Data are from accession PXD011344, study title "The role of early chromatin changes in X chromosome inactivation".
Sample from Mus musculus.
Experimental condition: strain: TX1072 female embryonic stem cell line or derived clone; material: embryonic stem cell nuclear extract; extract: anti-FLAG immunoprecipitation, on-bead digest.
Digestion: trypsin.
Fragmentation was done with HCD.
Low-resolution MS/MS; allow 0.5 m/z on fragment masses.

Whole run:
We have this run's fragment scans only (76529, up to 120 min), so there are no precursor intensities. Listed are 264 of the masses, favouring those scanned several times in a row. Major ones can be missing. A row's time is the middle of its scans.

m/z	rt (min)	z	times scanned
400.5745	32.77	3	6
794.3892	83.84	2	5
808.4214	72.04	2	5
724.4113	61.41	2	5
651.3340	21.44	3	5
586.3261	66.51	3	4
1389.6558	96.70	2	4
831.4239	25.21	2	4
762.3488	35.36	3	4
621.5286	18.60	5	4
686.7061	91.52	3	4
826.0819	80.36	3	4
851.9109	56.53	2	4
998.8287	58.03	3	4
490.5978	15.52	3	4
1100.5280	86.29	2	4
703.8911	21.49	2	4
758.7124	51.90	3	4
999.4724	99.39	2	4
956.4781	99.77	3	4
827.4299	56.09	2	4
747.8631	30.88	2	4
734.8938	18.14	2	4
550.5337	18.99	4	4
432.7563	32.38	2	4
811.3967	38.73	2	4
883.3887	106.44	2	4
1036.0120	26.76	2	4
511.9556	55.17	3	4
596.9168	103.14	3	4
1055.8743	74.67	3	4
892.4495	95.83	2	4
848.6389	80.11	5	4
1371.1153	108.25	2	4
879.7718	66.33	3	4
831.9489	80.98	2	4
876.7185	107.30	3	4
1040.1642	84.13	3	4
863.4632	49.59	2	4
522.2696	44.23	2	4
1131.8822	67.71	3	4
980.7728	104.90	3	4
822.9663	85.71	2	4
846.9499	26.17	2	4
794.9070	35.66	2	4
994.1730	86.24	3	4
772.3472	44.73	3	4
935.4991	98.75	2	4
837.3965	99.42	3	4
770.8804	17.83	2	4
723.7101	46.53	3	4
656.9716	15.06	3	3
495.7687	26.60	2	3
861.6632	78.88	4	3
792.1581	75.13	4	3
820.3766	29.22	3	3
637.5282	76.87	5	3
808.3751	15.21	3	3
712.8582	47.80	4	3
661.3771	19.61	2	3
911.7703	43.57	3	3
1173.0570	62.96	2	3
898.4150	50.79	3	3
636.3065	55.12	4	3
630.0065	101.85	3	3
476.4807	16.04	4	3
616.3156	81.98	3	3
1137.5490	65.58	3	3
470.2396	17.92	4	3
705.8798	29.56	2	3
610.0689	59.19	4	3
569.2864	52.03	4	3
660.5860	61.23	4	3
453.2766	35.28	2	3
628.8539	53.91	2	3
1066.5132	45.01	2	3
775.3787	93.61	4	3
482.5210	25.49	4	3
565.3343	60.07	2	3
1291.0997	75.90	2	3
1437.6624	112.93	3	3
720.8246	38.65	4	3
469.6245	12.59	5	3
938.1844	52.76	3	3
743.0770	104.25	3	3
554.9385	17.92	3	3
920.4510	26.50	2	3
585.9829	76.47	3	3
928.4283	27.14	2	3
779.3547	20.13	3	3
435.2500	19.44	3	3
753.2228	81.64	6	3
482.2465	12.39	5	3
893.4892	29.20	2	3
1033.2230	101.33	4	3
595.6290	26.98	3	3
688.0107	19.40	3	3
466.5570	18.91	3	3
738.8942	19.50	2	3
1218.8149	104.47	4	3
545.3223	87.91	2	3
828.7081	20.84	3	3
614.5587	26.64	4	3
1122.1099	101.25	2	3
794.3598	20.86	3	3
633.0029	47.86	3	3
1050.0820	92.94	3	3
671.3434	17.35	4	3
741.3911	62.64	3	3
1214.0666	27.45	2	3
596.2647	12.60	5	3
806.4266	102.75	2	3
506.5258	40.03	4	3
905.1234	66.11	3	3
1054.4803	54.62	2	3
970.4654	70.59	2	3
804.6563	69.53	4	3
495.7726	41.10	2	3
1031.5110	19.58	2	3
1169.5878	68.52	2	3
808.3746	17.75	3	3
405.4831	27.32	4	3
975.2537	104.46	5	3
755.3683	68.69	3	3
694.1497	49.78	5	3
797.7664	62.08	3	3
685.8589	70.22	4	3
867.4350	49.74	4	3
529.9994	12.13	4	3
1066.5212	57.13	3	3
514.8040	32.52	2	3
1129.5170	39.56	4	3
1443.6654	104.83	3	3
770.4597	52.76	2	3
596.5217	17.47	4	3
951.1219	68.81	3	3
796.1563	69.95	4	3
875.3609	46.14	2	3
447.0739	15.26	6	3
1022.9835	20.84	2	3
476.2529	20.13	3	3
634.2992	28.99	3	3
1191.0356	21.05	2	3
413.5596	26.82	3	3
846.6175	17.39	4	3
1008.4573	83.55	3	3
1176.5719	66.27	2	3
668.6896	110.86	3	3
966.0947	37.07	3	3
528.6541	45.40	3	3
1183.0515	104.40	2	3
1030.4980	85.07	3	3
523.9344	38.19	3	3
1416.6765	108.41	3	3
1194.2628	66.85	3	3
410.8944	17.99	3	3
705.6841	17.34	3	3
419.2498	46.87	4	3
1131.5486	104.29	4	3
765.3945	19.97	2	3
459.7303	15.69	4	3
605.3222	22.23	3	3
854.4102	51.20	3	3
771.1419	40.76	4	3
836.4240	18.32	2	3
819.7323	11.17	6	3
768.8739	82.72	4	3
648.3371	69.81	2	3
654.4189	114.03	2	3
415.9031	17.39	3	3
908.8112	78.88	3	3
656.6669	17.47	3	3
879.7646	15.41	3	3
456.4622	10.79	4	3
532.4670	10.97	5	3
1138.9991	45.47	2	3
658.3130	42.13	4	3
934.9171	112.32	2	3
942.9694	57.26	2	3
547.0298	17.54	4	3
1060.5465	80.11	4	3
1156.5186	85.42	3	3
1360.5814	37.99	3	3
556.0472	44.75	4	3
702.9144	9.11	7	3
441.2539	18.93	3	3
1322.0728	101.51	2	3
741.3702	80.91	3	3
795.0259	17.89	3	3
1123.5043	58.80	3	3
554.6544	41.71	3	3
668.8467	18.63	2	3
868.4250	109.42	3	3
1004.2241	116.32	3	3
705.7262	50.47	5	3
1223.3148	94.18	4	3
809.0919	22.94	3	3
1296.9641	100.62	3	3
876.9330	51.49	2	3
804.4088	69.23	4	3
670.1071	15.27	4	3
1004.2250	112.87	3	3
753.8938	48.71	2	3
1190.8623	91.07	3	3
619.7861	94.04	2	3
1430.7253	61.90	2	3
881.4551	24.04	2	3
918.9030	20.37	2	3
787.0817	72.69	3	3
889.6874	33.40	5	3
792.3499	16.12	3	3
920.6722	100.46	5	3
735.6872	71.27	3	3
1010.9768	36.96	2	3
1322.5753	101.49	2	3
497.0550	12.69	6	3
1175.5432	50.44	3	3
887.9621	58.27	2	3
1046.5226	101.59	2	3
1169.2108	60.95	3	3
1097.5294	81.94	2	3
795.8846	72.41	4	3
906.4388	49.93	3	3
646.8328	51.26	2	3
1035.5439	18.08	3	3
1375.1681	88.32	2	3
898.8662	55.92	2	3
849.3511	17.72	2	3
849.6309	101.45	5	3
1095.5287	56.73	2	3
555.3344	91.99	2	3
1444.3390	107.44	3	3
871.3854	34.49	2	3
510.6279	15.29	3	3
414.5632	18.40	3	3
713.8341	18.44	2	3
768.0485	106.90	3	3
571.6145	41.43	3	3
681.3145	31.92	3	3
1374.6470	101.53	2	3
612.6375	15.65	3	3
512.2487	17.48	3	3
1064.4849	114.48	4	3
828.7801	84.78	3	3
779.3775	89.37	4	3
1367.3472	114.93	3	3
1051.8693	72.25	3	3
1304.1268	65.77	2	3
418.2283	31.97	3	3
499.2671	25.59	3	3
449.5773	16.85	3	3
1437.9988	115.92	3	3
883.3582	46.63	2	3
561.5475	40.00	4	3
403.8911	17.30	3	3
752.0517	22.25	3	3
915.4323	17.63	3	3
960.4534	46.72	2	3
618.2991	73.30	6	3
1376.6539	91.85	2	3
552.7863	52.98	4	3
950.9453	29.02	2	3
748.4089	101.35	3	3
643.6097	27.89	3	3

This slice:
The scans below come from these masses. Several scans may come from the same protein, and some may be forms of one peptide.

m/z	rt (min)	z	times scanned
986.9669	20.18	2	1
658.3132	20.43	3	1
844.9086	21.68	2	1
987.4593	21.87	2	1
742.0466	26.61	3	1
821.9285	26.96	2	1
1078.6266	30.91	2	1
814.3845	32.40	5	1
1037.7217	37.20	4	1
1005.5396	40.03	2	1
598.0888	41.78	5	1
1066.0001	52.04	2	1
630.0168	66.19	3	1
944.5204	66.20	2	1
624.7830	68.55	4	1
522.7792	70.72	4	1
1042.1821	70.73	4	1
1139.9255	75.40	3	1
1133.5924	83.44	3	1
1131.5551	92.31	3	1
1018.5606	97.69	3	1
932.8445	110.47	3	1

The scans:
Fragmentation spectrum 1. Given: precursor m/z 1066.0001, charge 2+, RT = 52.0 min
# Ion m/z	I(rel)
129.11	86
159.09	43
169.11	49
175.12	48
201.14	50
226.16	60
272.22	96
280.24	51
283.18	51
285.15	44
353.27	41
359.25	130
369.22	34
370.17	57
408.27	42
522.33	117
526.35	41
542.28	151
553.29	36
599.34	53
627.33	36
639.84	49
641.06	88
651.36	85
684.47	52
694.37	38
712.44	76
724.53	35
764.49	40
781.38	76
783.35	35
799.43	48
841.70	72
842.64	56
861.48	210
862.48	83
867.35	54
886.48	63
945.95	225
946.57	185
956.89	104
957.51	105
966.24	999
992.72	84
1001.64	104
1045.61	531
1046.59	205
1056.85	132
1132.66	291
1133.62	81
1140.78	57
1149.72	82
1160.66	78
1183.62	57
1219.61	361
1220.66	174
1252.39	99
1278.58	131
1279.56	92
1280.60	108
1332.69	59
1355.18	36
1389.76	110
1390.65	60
Identified fragments:
- y1, 175.12
- y2, 272.22
- y3, 359.25
- y4, 522.33
- y5, 651.36
- y6, 764.49
- y7, 861.48
- y9, 1045.61
- y10, 1132.66
- y11, 1219.61
- y12, 1332.69
- y13, 1389.76
- y20²⁺, 966.24
- y21²⁺, 1001.64
- b2, 201.14
- b4, 369.22
- b8, 627.33
- b10, 799.43
- b14, 1183.62
- y21-H2O²⁺, 992.72
- b3-H2O, 280.24
- b5-H2O, 408.27
- b7-NH3, 553.29
- a7, 542.28
- a8, 599.34
- precursor-H2O²⁺, 1056.85
- y7 M+1, 862.48
- y9 M+1, 1046.59
- y10 M+1, 1133.62
- y11 M+1, 1220.66
- y13 M+1, 1390.65
Best match: EAPAGGSGDGLSSPSPLEYSPR (prob. 99%)
Source protein: Rootletin (Crocc, Q8CJ40)

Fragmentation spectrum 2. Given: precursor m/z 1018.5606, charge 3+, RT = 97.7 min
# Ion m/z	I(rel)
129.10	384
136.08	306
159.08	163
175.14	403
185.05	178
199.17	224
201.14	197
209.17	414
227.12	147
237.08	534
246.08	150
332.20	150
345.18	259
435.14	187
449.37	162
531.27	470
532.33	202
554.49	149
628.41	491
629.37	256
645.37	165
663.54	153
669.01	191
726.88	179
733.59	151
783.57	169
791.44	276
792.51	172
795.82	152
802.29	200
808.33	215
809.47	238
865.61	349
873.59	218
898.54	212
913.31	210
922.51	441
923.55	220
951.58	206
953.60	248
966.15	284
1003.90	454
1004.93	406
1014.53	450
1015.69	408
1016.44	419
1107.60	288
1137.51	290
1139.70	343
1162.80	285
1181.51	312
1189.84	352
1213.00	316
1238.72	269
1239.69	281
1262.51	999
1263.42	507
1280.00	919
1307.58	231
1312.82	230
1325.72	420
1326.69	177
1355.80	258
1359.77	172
Identified fragments:
- y1, 175.14
- y3, 345.18
- y7, 783.57
- y10, 1139.70
- y13²⁺, 726.88
- y14²⁺, 791.44
- y16²⁺, 922.51
- y22²⁺, 1213.00
- y23²⁺, 1262.51
- b5, 531.27
- b13, 1325.72
- b13²⁺, 663.54
- b19²⁺, 1014.53
- b13-H2O, 1307.58
- b5 M+1, 532.33
- b13 M+1, 1326.69
Best match: TRTGDVVLAEPADFESLLLSRPVLEGLR (prob. 99%)
Source protein: Probable ATP-dependent RNA helicase DDX20 (Ddx20, Q9JJY4)

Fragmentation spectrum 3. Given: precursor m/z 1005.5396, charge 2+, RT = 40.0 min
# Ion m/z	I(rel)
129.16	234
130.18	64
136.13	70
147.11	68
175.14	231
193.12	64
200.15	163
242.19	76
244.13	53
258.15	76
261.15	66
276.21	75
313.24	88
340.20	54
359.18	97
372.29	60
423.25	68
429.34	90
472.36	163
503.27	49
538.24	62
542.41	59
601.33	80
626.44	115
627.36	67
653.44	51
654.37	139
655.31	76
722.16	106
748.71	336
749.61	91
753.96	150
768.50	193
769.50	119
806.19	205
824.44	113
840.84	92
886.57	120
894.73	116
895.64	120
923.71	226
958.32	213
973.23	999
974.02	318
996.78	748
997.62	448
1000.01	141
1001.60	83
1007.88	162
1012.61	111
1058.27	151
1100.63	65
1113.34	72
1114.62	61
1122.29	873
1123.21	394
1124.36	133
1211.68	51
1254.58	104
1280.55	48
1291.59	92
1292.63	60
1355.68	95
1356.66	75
Identified fragments:
- y1, 175.14
- y3, 359.18
- y4, 472.36
- y5, 601.33
- y7, 886.57
- b2, 200.15
- b3, 313.24
- b6, 626.44
- y10-NH3, 1254.58
- b4-H2O, 423.25
- precursor-H2O²⁺, 996.78
Best match: AQLQGQLQQEREELLAR (prob. 99%)
Source protein: Rootletin (Crocc, Q8CJ40)

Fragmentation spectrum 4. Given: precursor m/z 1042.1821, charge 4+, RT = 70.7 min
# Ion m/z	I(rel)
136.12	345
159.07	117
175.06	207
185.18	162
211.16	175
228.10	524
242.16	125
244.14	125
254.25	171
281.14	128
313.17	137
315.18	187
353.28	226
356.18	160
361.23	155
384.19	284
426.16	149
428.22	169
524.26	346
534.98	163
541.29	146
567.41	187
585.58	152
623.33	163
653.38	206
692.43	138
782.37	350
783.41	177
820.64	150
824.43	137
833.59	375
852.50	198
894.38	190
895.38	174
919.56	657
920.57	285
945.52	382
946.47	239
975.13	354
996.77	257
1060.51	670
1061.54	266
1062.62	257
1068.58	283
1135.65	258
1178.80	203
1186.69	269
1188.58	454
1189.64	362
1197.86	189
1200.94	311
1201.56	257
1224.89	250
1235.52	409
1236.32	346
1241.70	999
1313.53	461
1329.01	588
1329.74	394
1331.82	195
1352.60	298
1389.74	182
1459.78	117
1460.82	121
Identified fragments:
- y1, 175.06
- y2, 361.23
- y3, 524.26
- y4, 653.38
- y5, 782.37
- y6, 945.52
- y7, 1060.51
- y8, 1188.58
- y31³⁺, 1313.53
- b2, 228.10
- b3, 315.18
- b5, 541.29
- b2-NH3, 211.16
- Imm-Y, 136.12
- Imm-W, 159.07
- y5 M+1, 783.41
- y6 M+1, 946.47
- y7 M+1, 1061.54
- y8 M+1, 1189.64
Best match: VQSEPQEESWYDCHRETTASFSDTYQDYEEYWR isolated at M+1 (prob. 55%); or VQSEPQEESWYDCHRETTASFSDTYQ(deam)DYEEYWR (prob. 15%); or VQSEPQEESWYDCHR(cit)ETTASFSDTYQDYEEYWR (prob. 15%)
Source protein: Probable ATP-dependent RNA helicase DDX20 (Ddx20, Q9JJY4)

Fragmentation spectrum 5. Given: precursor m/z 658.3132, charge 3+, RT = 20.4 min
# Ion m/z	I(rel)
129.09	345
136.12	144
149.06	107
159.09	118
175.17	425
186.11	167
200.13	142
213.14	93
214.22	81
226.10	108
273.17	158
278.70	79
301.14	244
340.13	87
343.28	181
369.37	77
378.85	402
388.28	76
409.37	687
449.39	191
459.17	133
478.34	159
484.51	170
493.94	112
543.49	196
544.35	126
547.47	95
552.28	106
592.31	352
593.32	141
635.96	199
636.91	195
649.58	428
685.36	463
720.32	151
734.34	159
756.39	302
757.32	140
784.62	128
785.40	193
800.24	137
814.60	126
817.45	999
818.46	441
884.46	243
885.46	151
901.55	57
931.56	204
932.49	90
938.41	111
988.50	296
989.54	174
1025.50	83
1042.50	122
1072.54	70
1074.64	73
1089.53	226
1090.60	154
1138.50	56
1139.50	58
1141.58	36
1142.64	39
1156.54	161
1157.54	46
Identified fragments:
- y1, 175.17
- y4, 478.34
- y5, 592.31
- y6, 720.32
- y7, 817.45
- y7²⁺, 409.37
- y8, 931.56
- y9, 988.50
- y10, 1089.53
- b2, 301.14
- b4, 459.17
- b5²⁺, 278.70
- b6, 685.36
- b6²⁺, 343.28
- b7, 756.39
- b7²⁺, 378.85
- b8, 884.46
- b10, 1042.50
- b11, 1156.54
- y10-NH3, 1072.54
- y12-H2O²⁺, 635.96
- b10-NH3, 1025.50
- b11-H2O, 1138.50
- b11-NH3, 1139.50
- a2, 273.17
- Imm-Y, 136.12
- y5 M+1, 593.32
- b7 M+1, 757.32
- y7 M+1, 818.46
- b8 M+1, 885.46
- y8 M+1, 932.49
- y9 M+1, 989.54
- y10 M+1, 1090.60
- b11 M+1, 1157.54
Best match: HYTGPEAQTGNPQNGFVR (prob. 99%)
Source protein: Probable ATP-dependent RNA helicase DDX20 (Ddx20, Q9JJY4)

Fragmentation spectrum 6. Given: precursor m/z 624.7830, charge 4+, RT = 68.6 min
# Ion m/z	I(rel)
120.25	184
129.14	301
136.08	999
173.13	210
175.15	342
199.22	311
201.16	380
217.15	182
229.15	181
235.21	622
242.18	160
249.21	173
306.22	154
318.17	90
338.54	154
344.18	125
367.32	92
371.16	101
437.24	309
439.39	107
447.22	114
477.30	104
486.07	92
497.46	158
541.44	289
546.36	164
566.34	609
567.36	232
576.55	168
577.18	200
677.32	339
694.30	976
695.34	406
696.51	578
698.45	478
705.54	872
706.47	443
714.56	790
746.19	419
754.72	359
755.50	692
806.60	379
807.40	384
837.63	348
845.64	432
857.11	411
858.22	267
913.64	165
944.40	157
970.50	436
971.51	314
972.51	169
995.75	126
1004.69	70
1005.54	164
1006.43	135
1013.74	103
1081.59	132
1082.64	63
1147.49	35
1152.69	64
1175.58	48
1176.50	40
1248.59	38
Identified fragments:
- y1, 175.15
- y2, 306.22
- y3, 437.24
- y4, 566.34
- y5, 694.30
- y6, 807.40
- y7, 970.50
- b2, 235.21
- b8, 944.40
- b9, 1081.59
- b9²⁺, 541.44
- b12²⁺, 714.56
- b14²⁺, 845.64
- y5-NH3, 677.32
- b2-H2O, 217.15
- Imm-Y, 136.08
- y4 M+1, 567.36
- y5 M+1, 695.34
- y7 M+1, 971.51
- b9 M+1, 1082.64
Best match: HPSWMAAYHMNTVYLQEMMR (prob. 99%)
Source protein: Probable ATP-dependent RNA helicase DDX20 (Ddx20, Q9JJY4)

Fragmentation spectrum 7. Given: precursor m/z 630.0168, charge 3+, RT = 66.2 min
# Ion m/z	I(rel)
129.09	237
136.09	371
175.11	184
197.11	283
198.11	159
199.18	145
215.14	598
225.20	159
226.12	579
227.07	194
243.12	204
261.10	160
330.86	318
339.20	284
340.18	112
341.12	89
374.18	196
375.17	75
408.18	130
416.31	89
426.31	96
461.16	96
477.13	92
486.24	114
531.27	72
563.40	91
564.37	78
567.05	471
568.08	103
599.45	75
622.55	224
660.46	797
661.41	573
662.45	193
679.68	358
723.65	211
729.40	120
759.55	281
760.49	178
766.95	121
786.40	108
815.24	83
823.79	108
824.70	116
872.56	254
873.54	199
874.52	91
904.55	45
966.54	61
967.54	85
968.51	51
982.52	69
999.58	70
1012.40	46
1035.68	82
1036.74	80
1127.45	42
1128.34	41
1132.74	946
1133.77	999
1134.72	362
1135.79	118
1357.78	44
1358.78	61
Identified fragments:
- y1, 175.11
- y3, 416.31
- y4, 563.40
- y5, 660.46
- y5²⁺, 330.86
- y6, 759.55
- y7, 872.56
- y8, 1035.68
- y9, 1132.74
- y9²⁺, 567.05
- y11, 1357.78
- y11²⁺, 679.68
- y14²⁺, 823.79
- b2, 243.12
- b5, 531.27
- b2-H2O, 225.20
- b3-H2O, 339.20
- b9-NH3, 999.58
- a2, 215.14
- Imm-Y, 136.09
- y6 M+1, 760.49
Best match: ELNSSPQPYLVPFLKR (prob. 99%)
Source protein: TATA-box binding protein associated factor 4 (Taf4, E9QAP7)

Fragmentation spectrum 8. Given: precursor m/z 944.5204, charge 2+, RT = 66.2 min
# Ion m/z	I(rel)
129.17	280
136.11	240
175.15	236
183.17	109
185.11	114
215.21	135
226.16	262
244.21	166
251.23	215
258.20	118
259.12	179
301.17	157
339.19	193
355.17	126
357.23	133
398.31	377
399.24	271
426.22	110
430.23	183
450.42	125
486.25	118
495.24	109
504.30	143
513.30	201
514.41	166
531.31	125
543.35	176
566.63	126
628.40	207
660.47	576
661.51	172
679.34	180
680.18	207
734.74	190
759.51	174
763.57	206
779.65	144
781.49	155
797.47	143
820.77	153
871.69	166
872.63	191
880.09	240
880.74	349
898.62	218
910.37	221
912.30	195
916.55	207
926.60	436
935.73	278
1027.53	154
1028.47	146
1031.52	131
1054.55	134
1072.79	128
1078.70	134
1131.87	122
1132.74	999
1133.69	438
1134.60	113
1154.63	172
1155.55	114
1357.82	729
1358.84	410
The same neutral mass as scan 7, at another charge and at about the same time. Recurring here: that scan's b5, y1, y5, y6, y7, y9 and y11.
Identified fragments:
- y1, 175.15
- y5, 660.47
- y6, 759.51
- y7, 872.63
- y9, 1132.74
- y11, 1357.82
- y15²⁺, 880.09
- b3, 357.23
- b5, 531.31
- b6, 628.40
- y3-H2O, 398.31
- b3-H2O, 339.19
- b4-H2O, 426.22
- b5-H2O, 513.30
- a2, 215.21
- precursor-H2O²⁺, 935.73
- Imm-Y, 136.11
- y5 M+1, 661.51
- y9 M+1, 1133.69
- y11 M+1, 1358.84
Best match: ELNSSPQPYLVPFLKR (prob. 99%)
Source protein: TATA-box binding protein associated factor 4 (Taf4, E9QAP7)

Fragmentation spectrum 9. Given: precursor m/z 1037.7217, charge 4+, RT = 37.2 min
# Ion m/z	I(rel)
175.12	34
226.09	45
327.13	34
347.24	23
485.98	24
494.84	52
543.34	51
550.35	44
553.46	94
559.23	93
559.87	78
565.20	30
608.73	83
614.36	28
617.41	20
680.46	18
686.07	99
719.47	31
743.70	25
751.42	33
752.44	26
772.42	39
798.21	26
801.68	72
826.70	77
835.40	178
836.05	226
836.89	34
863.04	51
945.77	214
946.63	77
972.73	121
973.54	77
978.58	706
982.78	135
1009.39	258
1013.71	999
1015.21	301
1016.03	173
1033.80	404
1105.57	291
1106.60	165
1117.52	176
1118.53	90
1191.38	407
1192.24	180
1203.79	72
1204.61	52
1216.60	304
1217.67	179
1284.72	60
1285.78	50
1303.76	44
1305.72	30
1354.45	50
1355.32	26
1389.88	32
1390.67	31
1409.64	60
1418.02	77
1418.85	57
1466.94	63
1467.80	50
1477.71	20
Identified fragments:
- y1, 175.12
- y5, 680.46
- y6, 751.42
- y9, 1105.57
- y9²⁺, 553.46
- y10²⁺, 617.41
- y11²⁺, 686.07
- y14²⁺, 835.40
- y21²⁺, 1203.79
- y23²⁺, 1303.76
- y24²⁺, 1354.45
- y26²⁺, 1466.94
- b8, 772.42
- b10²⁺, 494.84
- b11, 1117.52
- b11²⁺, 559.23
- b12, 1216.60
- b12²⁺, 608.73
- b27²⁺, 1389.88
- b24-H3PO4²⁺, 1191.38
- b29-H3PO4³⁺, 982.78
- b28³⁺ or y26-NH3³⁺, 972.73
- y26³⁺ or y27-H3PO4³⁺, 978.58
- b29³⁺ or b30-H3PO4³⁺, 1015.21
- precursor-H3PO4⁴⁺, 1013.71
- y9 M+1, 1106.60
- b11 M+1, 1118.53
- b12 M+1, 1217.67
Best match: TDRAGAEASEEVPQTSLSSARPGT(ph)PSDHQPQEATQFER (prob. 30%); or TDRAGAEASEEVPQTSLS(ph)SARPGTPSDHQPQEATQFER (prob. 20%); or TDRAGAEASEEVPQTSLSS(ph)ARPGTPSDHQPQEATQFER (prob. 20%); or TDRAGAEASEEVPQTS(ph)LSSARPGTPSDHQPQEATQFER (prob. 15%)
Source protein: GRB10-interacting GYF protein 2 (Gigyf2, Q6Y7W8), if the peptide is right

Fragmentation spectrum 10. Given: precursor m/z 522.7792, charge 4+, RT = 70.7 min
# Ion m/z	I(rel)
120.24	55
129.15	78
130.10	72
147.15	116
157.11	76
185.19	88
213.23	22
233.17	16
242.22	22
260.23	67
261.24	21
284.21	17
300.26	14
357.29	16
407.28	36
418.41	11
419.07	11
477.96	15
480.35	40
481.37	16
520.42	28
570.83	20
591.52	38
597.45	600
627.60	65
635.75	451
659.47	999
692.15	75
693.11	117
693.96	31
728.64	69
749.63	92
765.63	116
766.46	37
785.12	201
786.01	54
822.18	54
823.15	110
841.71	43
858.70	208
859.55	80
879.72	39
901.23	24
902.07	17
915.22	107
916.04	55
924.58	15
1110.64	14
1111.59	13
Identified fragments:
- y1, 147.15
- y2, 260.23
- y3, 407.28
- y4, 520.42
- y14³⁺, 597.45
- y15³⁺, 635.75
- y16³⁺, 659.47
- b2, 185.19
- b3, 300.26
- b10²⁺, 627.60
- b11²⁺, 693.11
- b12²⁺, 749.63
- b13²⁺, 785.12
- b14²⁺, 841.71
- b15²⁺, 915.22
- y1-H2O, 129.15
- y2-H2O, 242.22
- a2, 157.11
- Imm-F, 120.24
Best match: LADYRYGREEMLALFLK (prob. 99%)
Source protein: GRB10-interacting GYF protein 2 (Gigyf2, Q6Y7W8)

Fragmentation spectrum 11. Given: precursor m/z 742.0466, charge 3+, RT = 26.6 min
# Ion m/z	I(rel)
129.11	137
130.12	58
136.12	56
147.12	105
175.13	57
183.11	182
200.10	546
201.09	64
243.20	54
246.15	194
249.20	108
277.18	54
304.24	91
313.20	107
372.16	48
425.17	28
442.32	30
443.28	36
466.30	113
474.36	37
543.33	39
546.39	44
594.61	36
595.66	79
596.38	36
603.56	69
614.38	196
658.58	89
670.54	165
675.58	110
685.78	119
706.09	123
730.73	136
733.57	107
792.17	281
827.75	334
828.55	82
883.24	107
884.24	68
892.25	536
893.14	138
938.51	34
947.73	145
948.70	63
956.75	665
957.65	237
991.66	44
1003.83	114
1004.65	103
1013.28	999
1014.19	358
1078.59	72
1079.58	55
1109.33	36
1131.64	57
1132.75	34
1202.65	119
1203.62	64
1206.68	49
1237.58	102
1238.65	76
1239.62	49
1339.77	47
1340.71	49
Identified fragments:
- y1, 175.13
- y2, 304.24
- y4, 546.39
- y9, 1131.64
- y10, 1202.65
- y11, 1339.77
- y11²⁺, 670.54
- y12²⁺, 706.09
- y14²⁺, 792.17
- y15²⁺, 827.75
- y16²⁺, 892.25
- y17²⁺, 956.75
- y18²⁺, 1013.28
- b2, 200.10
- b3, 313.20
- b4, 442.32
- b2-NH3, 183.11
- b4-NH3, 425.17
- a5, 543.33
- a6, 614.38
- y9 M+1, 1132.75
- y11 M+1, 1340.71
Best match: AQLEEATAAHAQTVKELEER (prob. 99%)
Source protein: Rootletin (Crocc, Q8CJ40)

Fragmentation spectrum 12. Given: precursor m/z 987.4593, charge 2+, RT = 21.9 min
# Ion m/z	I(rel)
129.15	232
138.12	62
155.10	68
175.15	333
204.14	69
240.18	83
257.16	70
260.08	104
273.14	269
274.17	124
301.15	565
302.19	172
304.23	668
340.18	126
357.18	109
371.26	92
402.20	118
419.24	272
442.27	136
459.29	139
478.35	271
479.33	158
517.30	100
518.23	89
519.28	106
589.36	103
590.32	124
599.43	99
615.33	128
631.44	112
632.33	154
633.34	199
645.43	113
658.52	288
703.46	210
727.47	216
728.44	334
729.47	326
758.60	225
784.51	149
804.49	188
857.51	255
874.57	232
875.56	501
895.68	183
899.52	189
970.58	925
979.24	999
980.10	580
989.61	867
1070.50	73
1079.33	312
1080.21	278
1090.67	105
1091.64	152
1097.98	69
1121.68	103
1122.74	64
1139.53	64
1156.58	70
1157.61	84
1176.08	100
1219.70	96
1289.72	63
Compared with scan 5, this peptide measures about 0.99 Da heavier. Shared peaks include scan 5's b2, b4, b11, y1 and y4.
Identified fragments:
- y1, 175.15
- y4, 478.35
- y9, 989.61
- y10, 1090.67
- y12, 1289.72
- y12²⁺, 645.43
- y14²⁺, 758.60
- b2, 301.15
- b3, 402.20
- b4, 459.29
- b11, 1156.58
- y2-NH3, 257.16
- y6-H2O, 703.46
- b11-NH3, 1139.53
- a2, 273.14
- a7, 728.44
Best match: HYTGPEAQTGNPQN(deam)GFVR (prob. 80%); or HYTGPEAQTGNPQ(deam)NGFVR (prob. 10%); or HYTGPEAQTGN(deam)PQNGFVR (prob. 5%)
Source protein: Probable ATP-dependent RNA helicase DDX20 (Ddx20, Q9JJY4)

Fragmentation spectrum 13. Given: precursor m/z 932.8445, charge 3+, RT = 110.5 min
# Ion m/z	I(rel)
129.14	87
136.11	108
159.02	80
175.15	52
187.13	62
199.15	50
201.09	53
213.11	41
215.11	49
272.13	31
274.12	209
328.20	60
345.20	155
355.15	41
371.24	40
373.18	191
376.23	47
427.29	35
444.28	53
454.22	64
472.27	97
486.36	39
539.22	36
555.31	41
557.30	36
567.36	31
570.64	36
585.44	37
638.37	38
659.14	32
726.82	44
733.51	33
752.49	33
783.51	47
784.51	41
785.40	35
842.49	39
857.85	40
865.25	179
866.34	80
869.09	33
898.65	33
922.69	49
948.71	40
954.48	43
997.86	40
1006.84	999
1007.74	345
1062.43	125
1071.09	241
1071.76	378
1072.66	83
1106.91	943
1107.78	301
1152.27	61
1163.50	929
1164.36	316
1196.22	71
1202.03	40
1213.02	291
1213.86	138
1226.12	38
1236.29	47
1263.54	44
Against scan 2, this peptide measures about 257.15 Da lighter. The peaks in common include that scan's y1, y3, y7 and y22²⁺. Shifted by that mass: that scan's b5 to 274.12 (b3 here).
Identified fragments:
- y1, 175.15
- y3, 345.20
- y7, 783.51
- y15²⁺, 865.25
- y18²⁺, 1006.84
- y19²⁺, 1071.09
- y20²⁺, 1106.91
- y21²⁺, 1163.50
- y22²⁺, 1213.02
- b2, 159.02
- b3, 274.12
- b4, 373.18
- b5, 472.27
- b6, 585.44
- y3-NH3, 328.20
- b4-H2O, 355.15
- b5-H2O, 454.22
- b6-H2O, 567.36
- b7-H2O, 638.37
- a5, 444.28
- a6, 557.30
- y19-H2O²⁺ or y19-NH3²⁺, 1062.43
Best match: TGDVVLAEPADFESLLLSRPVLEGLR (prob. 99%)
Source protein: Probable ATP-dependent RNA helicase DDX20 (Ddx20, Q9JJY4)

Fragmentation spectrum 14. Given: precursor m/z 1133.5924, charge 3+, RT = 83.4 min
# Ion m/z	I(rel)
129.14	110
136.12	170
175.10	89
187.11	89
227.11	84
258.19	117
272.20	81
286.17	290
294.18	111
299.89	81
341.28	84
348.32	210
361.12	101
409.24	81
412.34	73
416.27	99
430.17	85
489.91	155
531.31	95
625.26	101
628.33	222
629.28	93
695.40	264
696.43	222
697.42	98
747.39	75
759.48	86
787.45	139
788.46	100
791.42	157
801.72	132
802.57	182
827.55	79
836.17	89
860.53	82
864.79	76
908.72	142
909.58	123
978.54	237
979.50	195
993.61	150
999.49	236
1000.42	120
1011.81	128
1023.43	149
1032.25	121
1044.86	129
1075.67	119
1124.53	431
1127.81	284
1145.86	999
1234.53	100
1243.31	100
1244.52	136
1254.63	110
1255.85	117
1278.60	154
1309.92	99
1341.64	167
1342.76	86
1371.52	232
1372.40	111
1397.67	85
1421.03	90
Identified fragments:
- y3, 416.27
- y4, 531.31
- y6, 747.39
- y7, 860.53
- y11, 1244.52
- y15²⁺, 836.17
- y22²⁺, 1278.60
- y25²⁺, 1421.03
- b5, 430.17
- b16²⁺, 864.79
- b23²⁺, 1234.53
- y1-H2O, 129.14
- y2-NH3, 286.17
- b5-H2O, 412.34
- y24²⁺ or b13, 1371.52
Best match: SASLAQVNAMLREQLDQANLANQALSEDIRK isolated at M+1 (prob. 60%); or SASLAQVN(deam)AMLREQLDQANLANQALSEDIRK (prob. 25%)
Source protein: Rootletin (Crocc, Q8CJ40)

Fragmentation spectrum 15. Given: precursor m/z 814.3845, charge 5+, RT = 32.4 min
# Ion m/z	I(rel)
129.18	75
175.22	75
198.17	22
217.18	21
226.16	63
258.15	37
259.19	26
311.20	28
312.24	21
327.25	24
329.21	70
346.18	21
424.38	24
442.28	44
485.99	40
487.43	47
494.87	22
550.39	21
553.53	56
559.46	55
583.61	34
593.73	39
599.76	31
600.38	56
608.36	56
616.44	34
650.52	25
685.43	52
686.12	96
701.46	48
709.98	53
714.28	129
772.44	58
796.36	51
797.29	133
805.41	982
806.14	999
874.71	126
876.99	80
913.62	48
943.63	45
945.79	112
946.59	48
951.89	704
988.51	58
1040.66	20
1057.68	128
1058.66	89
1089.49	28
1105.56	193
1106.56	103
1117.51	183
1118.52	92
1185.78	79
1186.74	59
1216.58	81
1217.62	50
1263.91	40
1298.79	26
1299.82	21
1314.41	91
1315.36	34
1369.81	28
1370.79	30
Identified fragments:
- y1, 175.22
- y3²⁺, 226.16
- y9, 1105.56
- y11, 1370.79
- y11²⁺, 686.12
- y24²⁺, 1314.41
- y26³⁺, 951.89
- b2, 217.18
- b7, 701.46
- b8, 772.44
- b10, 988.51
- b10²⁺, 494.87
- b11, 1117.51
- b11²⁺, 559.46
- b12, 1216.58
- b31-H2O³⁺, 1057.68
- a11, 1089.49
- b28³⁺ or y26-H2O³⁺, 945.79
- y9 M+1, 1106.56
- b11 M+1, 1118.52
- b12 M+1, 1217.62
Best match: TDRAGAEASEEVPQTSLSSARPGTPSDHQPQEATQFER (prob. 90%)
Source protein: GRB10-interacting GYF protein 2 (Gigyf2, Q6Y7W8)

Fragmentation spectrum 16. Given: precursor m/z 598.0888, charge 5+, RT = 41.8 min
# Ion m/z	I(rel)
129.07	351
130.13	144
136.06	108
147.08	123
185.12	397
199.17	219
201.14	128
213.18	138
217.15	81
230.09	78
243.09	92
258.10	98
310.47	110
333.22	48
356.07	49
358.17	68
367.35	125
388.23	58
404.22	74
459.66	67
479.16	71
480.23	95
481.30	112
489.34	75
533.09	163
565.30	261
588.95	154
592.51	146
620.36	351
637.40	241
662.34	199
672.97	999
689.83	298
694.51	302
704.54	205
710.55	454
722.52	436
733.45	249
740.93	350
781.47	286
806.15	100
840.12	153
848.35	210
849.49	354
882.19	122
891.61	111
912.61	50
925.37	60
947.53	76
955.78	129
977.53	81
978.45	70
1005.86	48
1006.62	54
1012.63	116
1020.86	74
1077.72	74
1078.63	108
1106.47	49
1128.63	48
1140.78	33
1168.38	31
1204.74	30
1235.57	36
Identified fragments:
- y1, 147.08
- y3, 404.22
- y5, 620.36
- y6, 733.45
- y6²⁺, 367.35
- y7, 848.35
- y8, 977.53
- y8²⁺, 489.34
- y9, 1106.47
- y18³⁺, 722.52
- y20²⁺, 1204.74
- y21³⁺, 849.49
- y23³⁺, 925.37
- b2, 213.18
- y1-H2O, 129.07
- a2, 185.12
- y22³⁺ or y15-H2O²⁺, 882.19
Best match: VLEVHENLDRQLQDSCEEDLSEKEK isolated at M+1 (prob. 98%)
Source protein: Coiled-coil domain-containing protein 85C (Ccdc85c, E9Q6B2)

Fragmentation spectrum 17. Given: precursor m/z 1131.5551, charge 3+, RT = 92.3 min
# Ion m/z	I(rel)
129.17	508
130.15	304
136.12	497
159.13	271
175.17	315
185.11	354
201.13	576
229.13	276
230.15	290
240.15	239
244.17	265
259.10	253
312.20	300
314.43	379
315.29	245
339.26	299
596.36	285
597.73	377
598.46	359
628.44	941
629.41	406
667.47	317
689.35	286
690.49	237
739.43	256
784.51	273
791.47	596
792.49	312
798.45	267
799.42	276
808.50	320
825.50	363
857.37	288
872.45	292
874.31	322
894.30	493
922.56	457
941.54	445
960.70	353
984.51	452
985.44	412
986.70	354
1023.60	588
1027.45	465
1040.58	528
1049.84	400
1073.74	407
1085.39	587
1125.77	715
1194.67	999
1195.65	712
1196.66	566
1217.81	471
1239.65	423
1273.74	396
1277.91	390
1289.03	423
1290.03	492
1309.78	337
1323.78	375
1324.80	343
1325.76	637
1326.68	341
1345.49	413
Identified fragments:
- y5, 596.36
- y6, 667.47
- y7, 798.45
- y9, 984.51
- y11, 1194.67
- y12, 1323.78
- y23²⁺, 1273.74
- b2, 229.13
- b16²⁺, 872.45
- y1-H2O, 129.17
- a2, 201.13
- y11 M+1, 1195.65
- y12 M+1, 1324.80
Best match: EVTQTESAIALLKDEDPVEEPLGEMATFNSK isolated at M+1 (prob. 85%)
Source protein: Outer kinetochore KNL1 complex subunit KNL1 (Knl1, Q66JQ7)

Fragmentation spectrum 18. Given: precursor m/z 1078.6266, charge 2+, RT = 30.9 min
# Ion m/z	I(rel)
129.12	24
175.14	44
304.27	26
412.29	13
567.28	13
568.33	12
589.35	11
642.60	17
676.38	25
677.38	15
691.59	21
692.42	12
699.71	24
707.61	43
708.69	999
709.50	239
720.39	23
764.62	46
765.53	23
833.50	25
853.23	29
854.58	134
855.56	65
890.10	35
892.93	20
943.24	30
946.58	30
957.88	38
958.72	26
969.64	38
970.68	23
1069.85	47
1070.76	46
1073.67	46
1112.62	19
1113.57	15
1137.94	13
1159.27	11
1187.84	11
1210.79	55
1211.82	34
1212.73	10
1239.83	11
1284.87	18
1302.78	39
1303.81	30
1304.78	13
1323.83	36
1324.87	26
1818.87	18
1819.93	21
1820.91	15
Identified fragments:
- y1, 175.14
- y5, 720.39
- y6, 833.50
- y7, 946.58
- b12, 1210.79
- b13, 1323.83
- precursor-H2O²⁺, 1069.85
- b12 M+1, 1211.82
- b13 M+1, 1324.87
Best match: NLDTIGVAVDLVLLFRELR (prob. 60%)
Source protein: Ataxin-10 (Atxn10, P28658), if the peptide is right

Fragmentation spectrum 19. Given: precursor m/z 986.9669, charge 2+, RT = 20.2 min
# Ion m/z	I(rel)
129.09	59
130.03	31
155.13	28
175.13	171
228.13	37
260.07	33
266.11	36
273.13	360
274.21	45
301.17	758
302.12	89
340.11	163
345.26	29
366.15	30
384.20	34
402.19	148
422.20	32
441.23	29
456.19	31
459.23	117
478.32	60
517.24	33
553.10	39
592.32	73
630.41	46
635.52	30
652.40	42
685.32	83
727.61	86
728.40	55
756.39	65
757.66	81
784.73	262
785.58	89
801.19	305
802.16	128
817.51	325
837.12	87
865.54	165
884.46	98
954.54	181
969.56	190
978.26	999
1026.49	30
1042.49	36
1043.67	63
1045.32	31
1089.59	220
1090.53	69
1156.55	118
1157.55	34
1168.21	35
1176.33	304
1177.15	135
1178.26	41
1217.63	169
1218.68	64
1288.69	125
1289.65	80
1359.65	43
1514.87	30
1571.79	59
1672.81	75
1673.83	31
The same neutral mass as scan 5, at another charge and at about the same time. Shared peaks include scan 5's b8, b10, b11, y1, y4, y5, y7 and y10.
Identified fragments:
- y1, 175.13
- y2, 274.21
- y4, 478.32
- y5, 592.32
- y7, 817.51
- y10, 1089.59
- y11, 1217.63
- y12, 1288.69
- y14, 1514.87
- y15, 1571.79
- y16, 1672.81
- y16²⁺, 837.12
- b2, 301.17
- b3, 402.19
- b4, 459.23
- b6, 685.32
- b7, 756.39
- b8, 884.46
- b10, 1042.49
- b11, 1156.55
- b3-H2O, 384.20
- b4-H2O, 441.23
- a2, 273.13
- precursor-H2O²⁺, 978.26
- y10 M+1, 1090.53
- b11 M+1, 1157.55
- y11 M+1, 1218.68
- y12 M+1, 1289.65
- y16 M+1, 1673.83
Best match: HYTGPEAQTGNPQNGFVR (prob. 99%)
Source protein: Probable ATP-dependent RNA helicase DDX20 (Ddx20, Q9JJY4)

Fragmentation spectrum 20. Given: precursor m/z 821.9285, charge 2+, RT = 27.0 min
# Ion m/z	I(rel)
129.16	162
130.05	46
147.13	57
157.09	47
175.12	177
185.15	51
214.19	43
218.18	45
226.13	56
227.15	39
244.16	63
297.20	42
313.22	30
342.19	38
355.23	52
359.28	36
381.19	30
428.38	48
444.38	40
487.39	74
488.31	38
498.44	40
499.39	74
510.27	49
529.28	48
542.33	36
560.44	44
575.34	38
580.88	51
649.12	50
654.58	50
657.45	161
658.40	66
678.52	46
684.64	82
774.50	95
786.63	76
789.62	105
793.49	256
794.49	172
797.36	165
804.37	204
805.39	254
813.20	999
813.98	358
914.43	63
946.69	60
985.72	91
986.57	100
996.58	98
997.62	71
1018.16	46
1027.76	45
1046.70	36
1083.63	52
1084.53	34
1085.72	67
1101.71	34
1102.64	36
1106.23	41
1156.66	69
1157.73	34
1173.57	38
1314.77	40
Identified fragments:
- y1, 175.12
- y3, 359.28
- y4, 487.39
- y8, 986.57
- y9, 1101.71
- y11, 1314.77
- b5, 542.33
- b6, 657.45
- b8, 914.43
- b10, 1156.66
- y1-H2O, 157.09
- y3-NH3, 342.19
- y9-H2O, 1083.63
- a2, 214.19
- precursor-H2O²⁺, 813.20
- b6 M+1, 658.40
- b10 M+1, 1157.73
Best match: QLSGRDQELEQALR (prob. 99%)
Source protein: Rootletin (Crocc, Q8CJ40)

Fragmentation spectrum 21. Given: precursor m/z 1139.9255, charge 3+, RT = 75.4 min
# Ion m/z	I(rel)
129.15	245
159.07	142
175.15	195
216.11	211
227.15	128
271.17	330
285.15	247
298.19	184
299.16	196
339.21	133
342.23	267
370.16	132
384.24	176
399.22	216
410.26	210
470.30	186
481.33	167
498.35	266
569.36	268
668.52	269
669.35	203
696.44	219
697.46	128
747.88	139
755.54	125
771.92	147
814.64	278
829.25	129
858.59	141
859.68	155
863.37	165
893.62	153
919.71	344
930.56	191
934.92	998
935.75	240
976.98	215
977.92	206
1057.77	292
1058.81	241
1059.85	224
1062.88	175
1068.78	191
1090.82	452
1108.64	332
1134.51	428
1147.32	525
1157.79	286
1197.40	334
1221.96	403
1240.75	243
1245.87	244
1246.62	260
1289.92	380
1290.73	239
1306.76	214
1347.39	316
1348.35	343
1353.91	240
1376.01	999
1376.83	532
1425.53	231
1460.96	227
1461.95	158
Identified fragments:
- y1, 175.15
- y7, 858.59
- y9, 1108.64
- y17²⁺, 919.71
- y20²⁺, 1090.82
- y21²⁺, 1147.32
- y23²⁺, 1289.92
- y24²⁺, 1347.39
- y25²⁺, 1376.01
- y26²⁺, 1425.53
- y27²⁺, 1460.96
- b3, 271.17
- b4, 342.23
- b5, 399.22
- b6, 498.35
- b7, 569.36
- b8, 668.52
- b6-NH3, 481.33
- a6, 470.30
- y18²⁺ or b20²⁺, 976.98
- Imm-W, 159.07
Best match: AAQAGVAVGDWVLNIDGENAGSLTHIEAQNKIR (prob. 90%)
Source protein: PDZ and LIM domain protein 7 (Pdlim7, Q3TJD7)

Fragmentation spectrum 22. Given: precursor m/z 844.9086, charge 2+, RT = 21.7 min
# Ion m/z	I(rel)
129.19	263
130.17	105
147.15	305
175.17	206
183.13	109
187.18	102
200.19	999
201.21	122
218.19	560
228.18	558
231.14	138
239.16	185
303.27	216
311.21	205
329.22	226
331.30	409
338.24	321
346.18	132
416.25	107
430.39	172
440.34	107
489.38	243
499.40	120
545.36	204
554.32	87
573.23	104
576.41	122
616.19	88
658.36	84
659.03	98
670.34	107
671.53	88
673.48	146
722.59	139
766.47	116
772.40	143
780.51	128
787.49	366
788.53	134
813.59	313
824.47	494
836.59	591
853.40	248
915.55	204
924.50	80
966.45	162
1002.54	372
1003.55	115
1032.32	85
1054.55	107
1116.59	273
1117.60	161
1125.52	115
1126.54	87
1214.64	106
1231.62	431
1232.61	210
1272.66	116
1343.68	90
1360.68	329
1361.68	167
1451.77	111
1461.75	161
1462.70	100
Identified fragments:
- y1, 147.15
- y2, 218.19
- y3, 331.30
- y4, 430.39
- y5, 545.36
- y6, 673.48
- y7, 787.49
- y8, 915.55
- y9, 1002.54
- y10, 1116.59
- y11, 1231.62
- y12, 1360.68
- y13, 1461.75
- b2, 228.18
- b3, 329.22
- b5, 573.23
- y1-H2O, 129.19
- y11-NH3, 1214.64
- y12-NH3, 1343.68
- b3-H2O, 311.21
- b4-H2O, 440.34
- b6-NH3, 670.34
- a2, 200.19
- y7 M+1, 788.53
- y9 M+1, 1003.55
- y10 M+1, 1117.60
- y11 M+1, 1232.61
- y12 M+1, 1361.68
- y13 M+1, 1462.70
Best match: NLTEDNSQNQDVIAK (prob. 99%)
Source protein: Ataxin-10 (Atxn10, P28658)

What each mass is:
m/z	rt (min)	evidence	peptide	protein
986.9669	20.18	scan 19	HYTGPEAQTGNPQNGFVR	Ddx20
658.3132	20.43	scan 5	HYTGPEAQTGNPQNGFVR	Ddx20
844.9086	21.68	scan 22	NLTEDNSQNQDVIAK	Atxn10
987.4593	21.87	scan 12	HYTGPEAQTGNPQN(deam)GFVR (site uncertain)	Ddx20
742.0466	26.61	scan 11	AQLEEATAAHAQTVKELEER	Crocc
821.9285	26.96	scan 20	QLSGRDQELEQALR	Crocc
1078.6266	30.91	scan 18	NLDTIGVAVDLVLLFRELR (uncertain)	Atxn10, if the peptide is right
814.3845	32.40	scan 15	TDRAGAEASEEVPQTSLSSARPGTPSDHQPQEATQFER	Gigyf2
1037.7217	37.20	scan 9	TDRAGAEASEEVPQTSLSSARPGT(ph)PSDHQPQEATQFER (only a guess)	Gigyf2, if the peptide is right
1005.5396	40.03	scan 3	AQLQGQLQQEREELLAR	Crocc
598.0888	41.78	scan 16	VLEVHENLDRQLQDSCEEDLSEKEK isolated at M+1	Ccdc85c
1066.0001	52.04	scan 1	EAPAGGSGDGLSSPSPLEYSPR	Crocc
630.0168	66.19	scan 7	ELNSSPQPYLVPFLKR	Taf4
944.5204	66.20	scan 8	ELNSSPQPYLVPFLKR	Taf4
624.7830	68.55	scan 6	HPSWMAAYHMNTVYLQEMMR	Ddx20
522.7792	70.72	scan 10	LADYRYGREEMLALFLK	Gigyf2
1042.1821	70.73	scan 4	VQSEPQEESWYDCHRETTASFSDTYQDYEEYWR isolated at M+1 (modification uncertain)	Ddx20
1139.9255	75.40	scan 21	AAQAGVAVGDWVLNIDGENAGSLTHIEAQNKIR	Pdlim7
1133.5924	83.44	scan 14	SASLAQVNAMLREQLDQANLANQALSEDIRK isolated at M+1 (uncertain)	Crocc
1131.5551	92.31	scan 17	EVTQTESAIALLKDEDPVEEPLGEMATFNSK isolated at M+1	Knl1
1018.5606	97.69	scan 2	TRTGDVVLAEPADFESLLLSRPVLEGLR	Ddx20
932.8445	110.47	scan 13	TGDVVLAEPADFESLLLSRPVLEGLR	Ddx20

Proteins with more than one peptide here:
- Scans 1, 3, 11, 14 and 20: 5 peptides of Rootletin (Crocc, Q8CJ40). These scans cover residues 231-261, 843-856, 1015-1031, 1123-1142 and 1457-1478 of its 2009 residues.
- Scans 2, 4, 5, 6, 12, 13 and 19: 5 peptides of Probable ATP-dependent RNA helicase DDX20 (Ddx20, Q9JJY4). These scans cover residues 52-79, 616-633, 747-779 and 803-822 of its 825 residues.
- Scans 10 and 15: 2 peptides of GRB10-interacting GYF protein 2 (Gigyf2, Q6Y7W8). These scans cover residues 38-54 and 360-397 of its 1291 residues. Scan 9 may belong here too.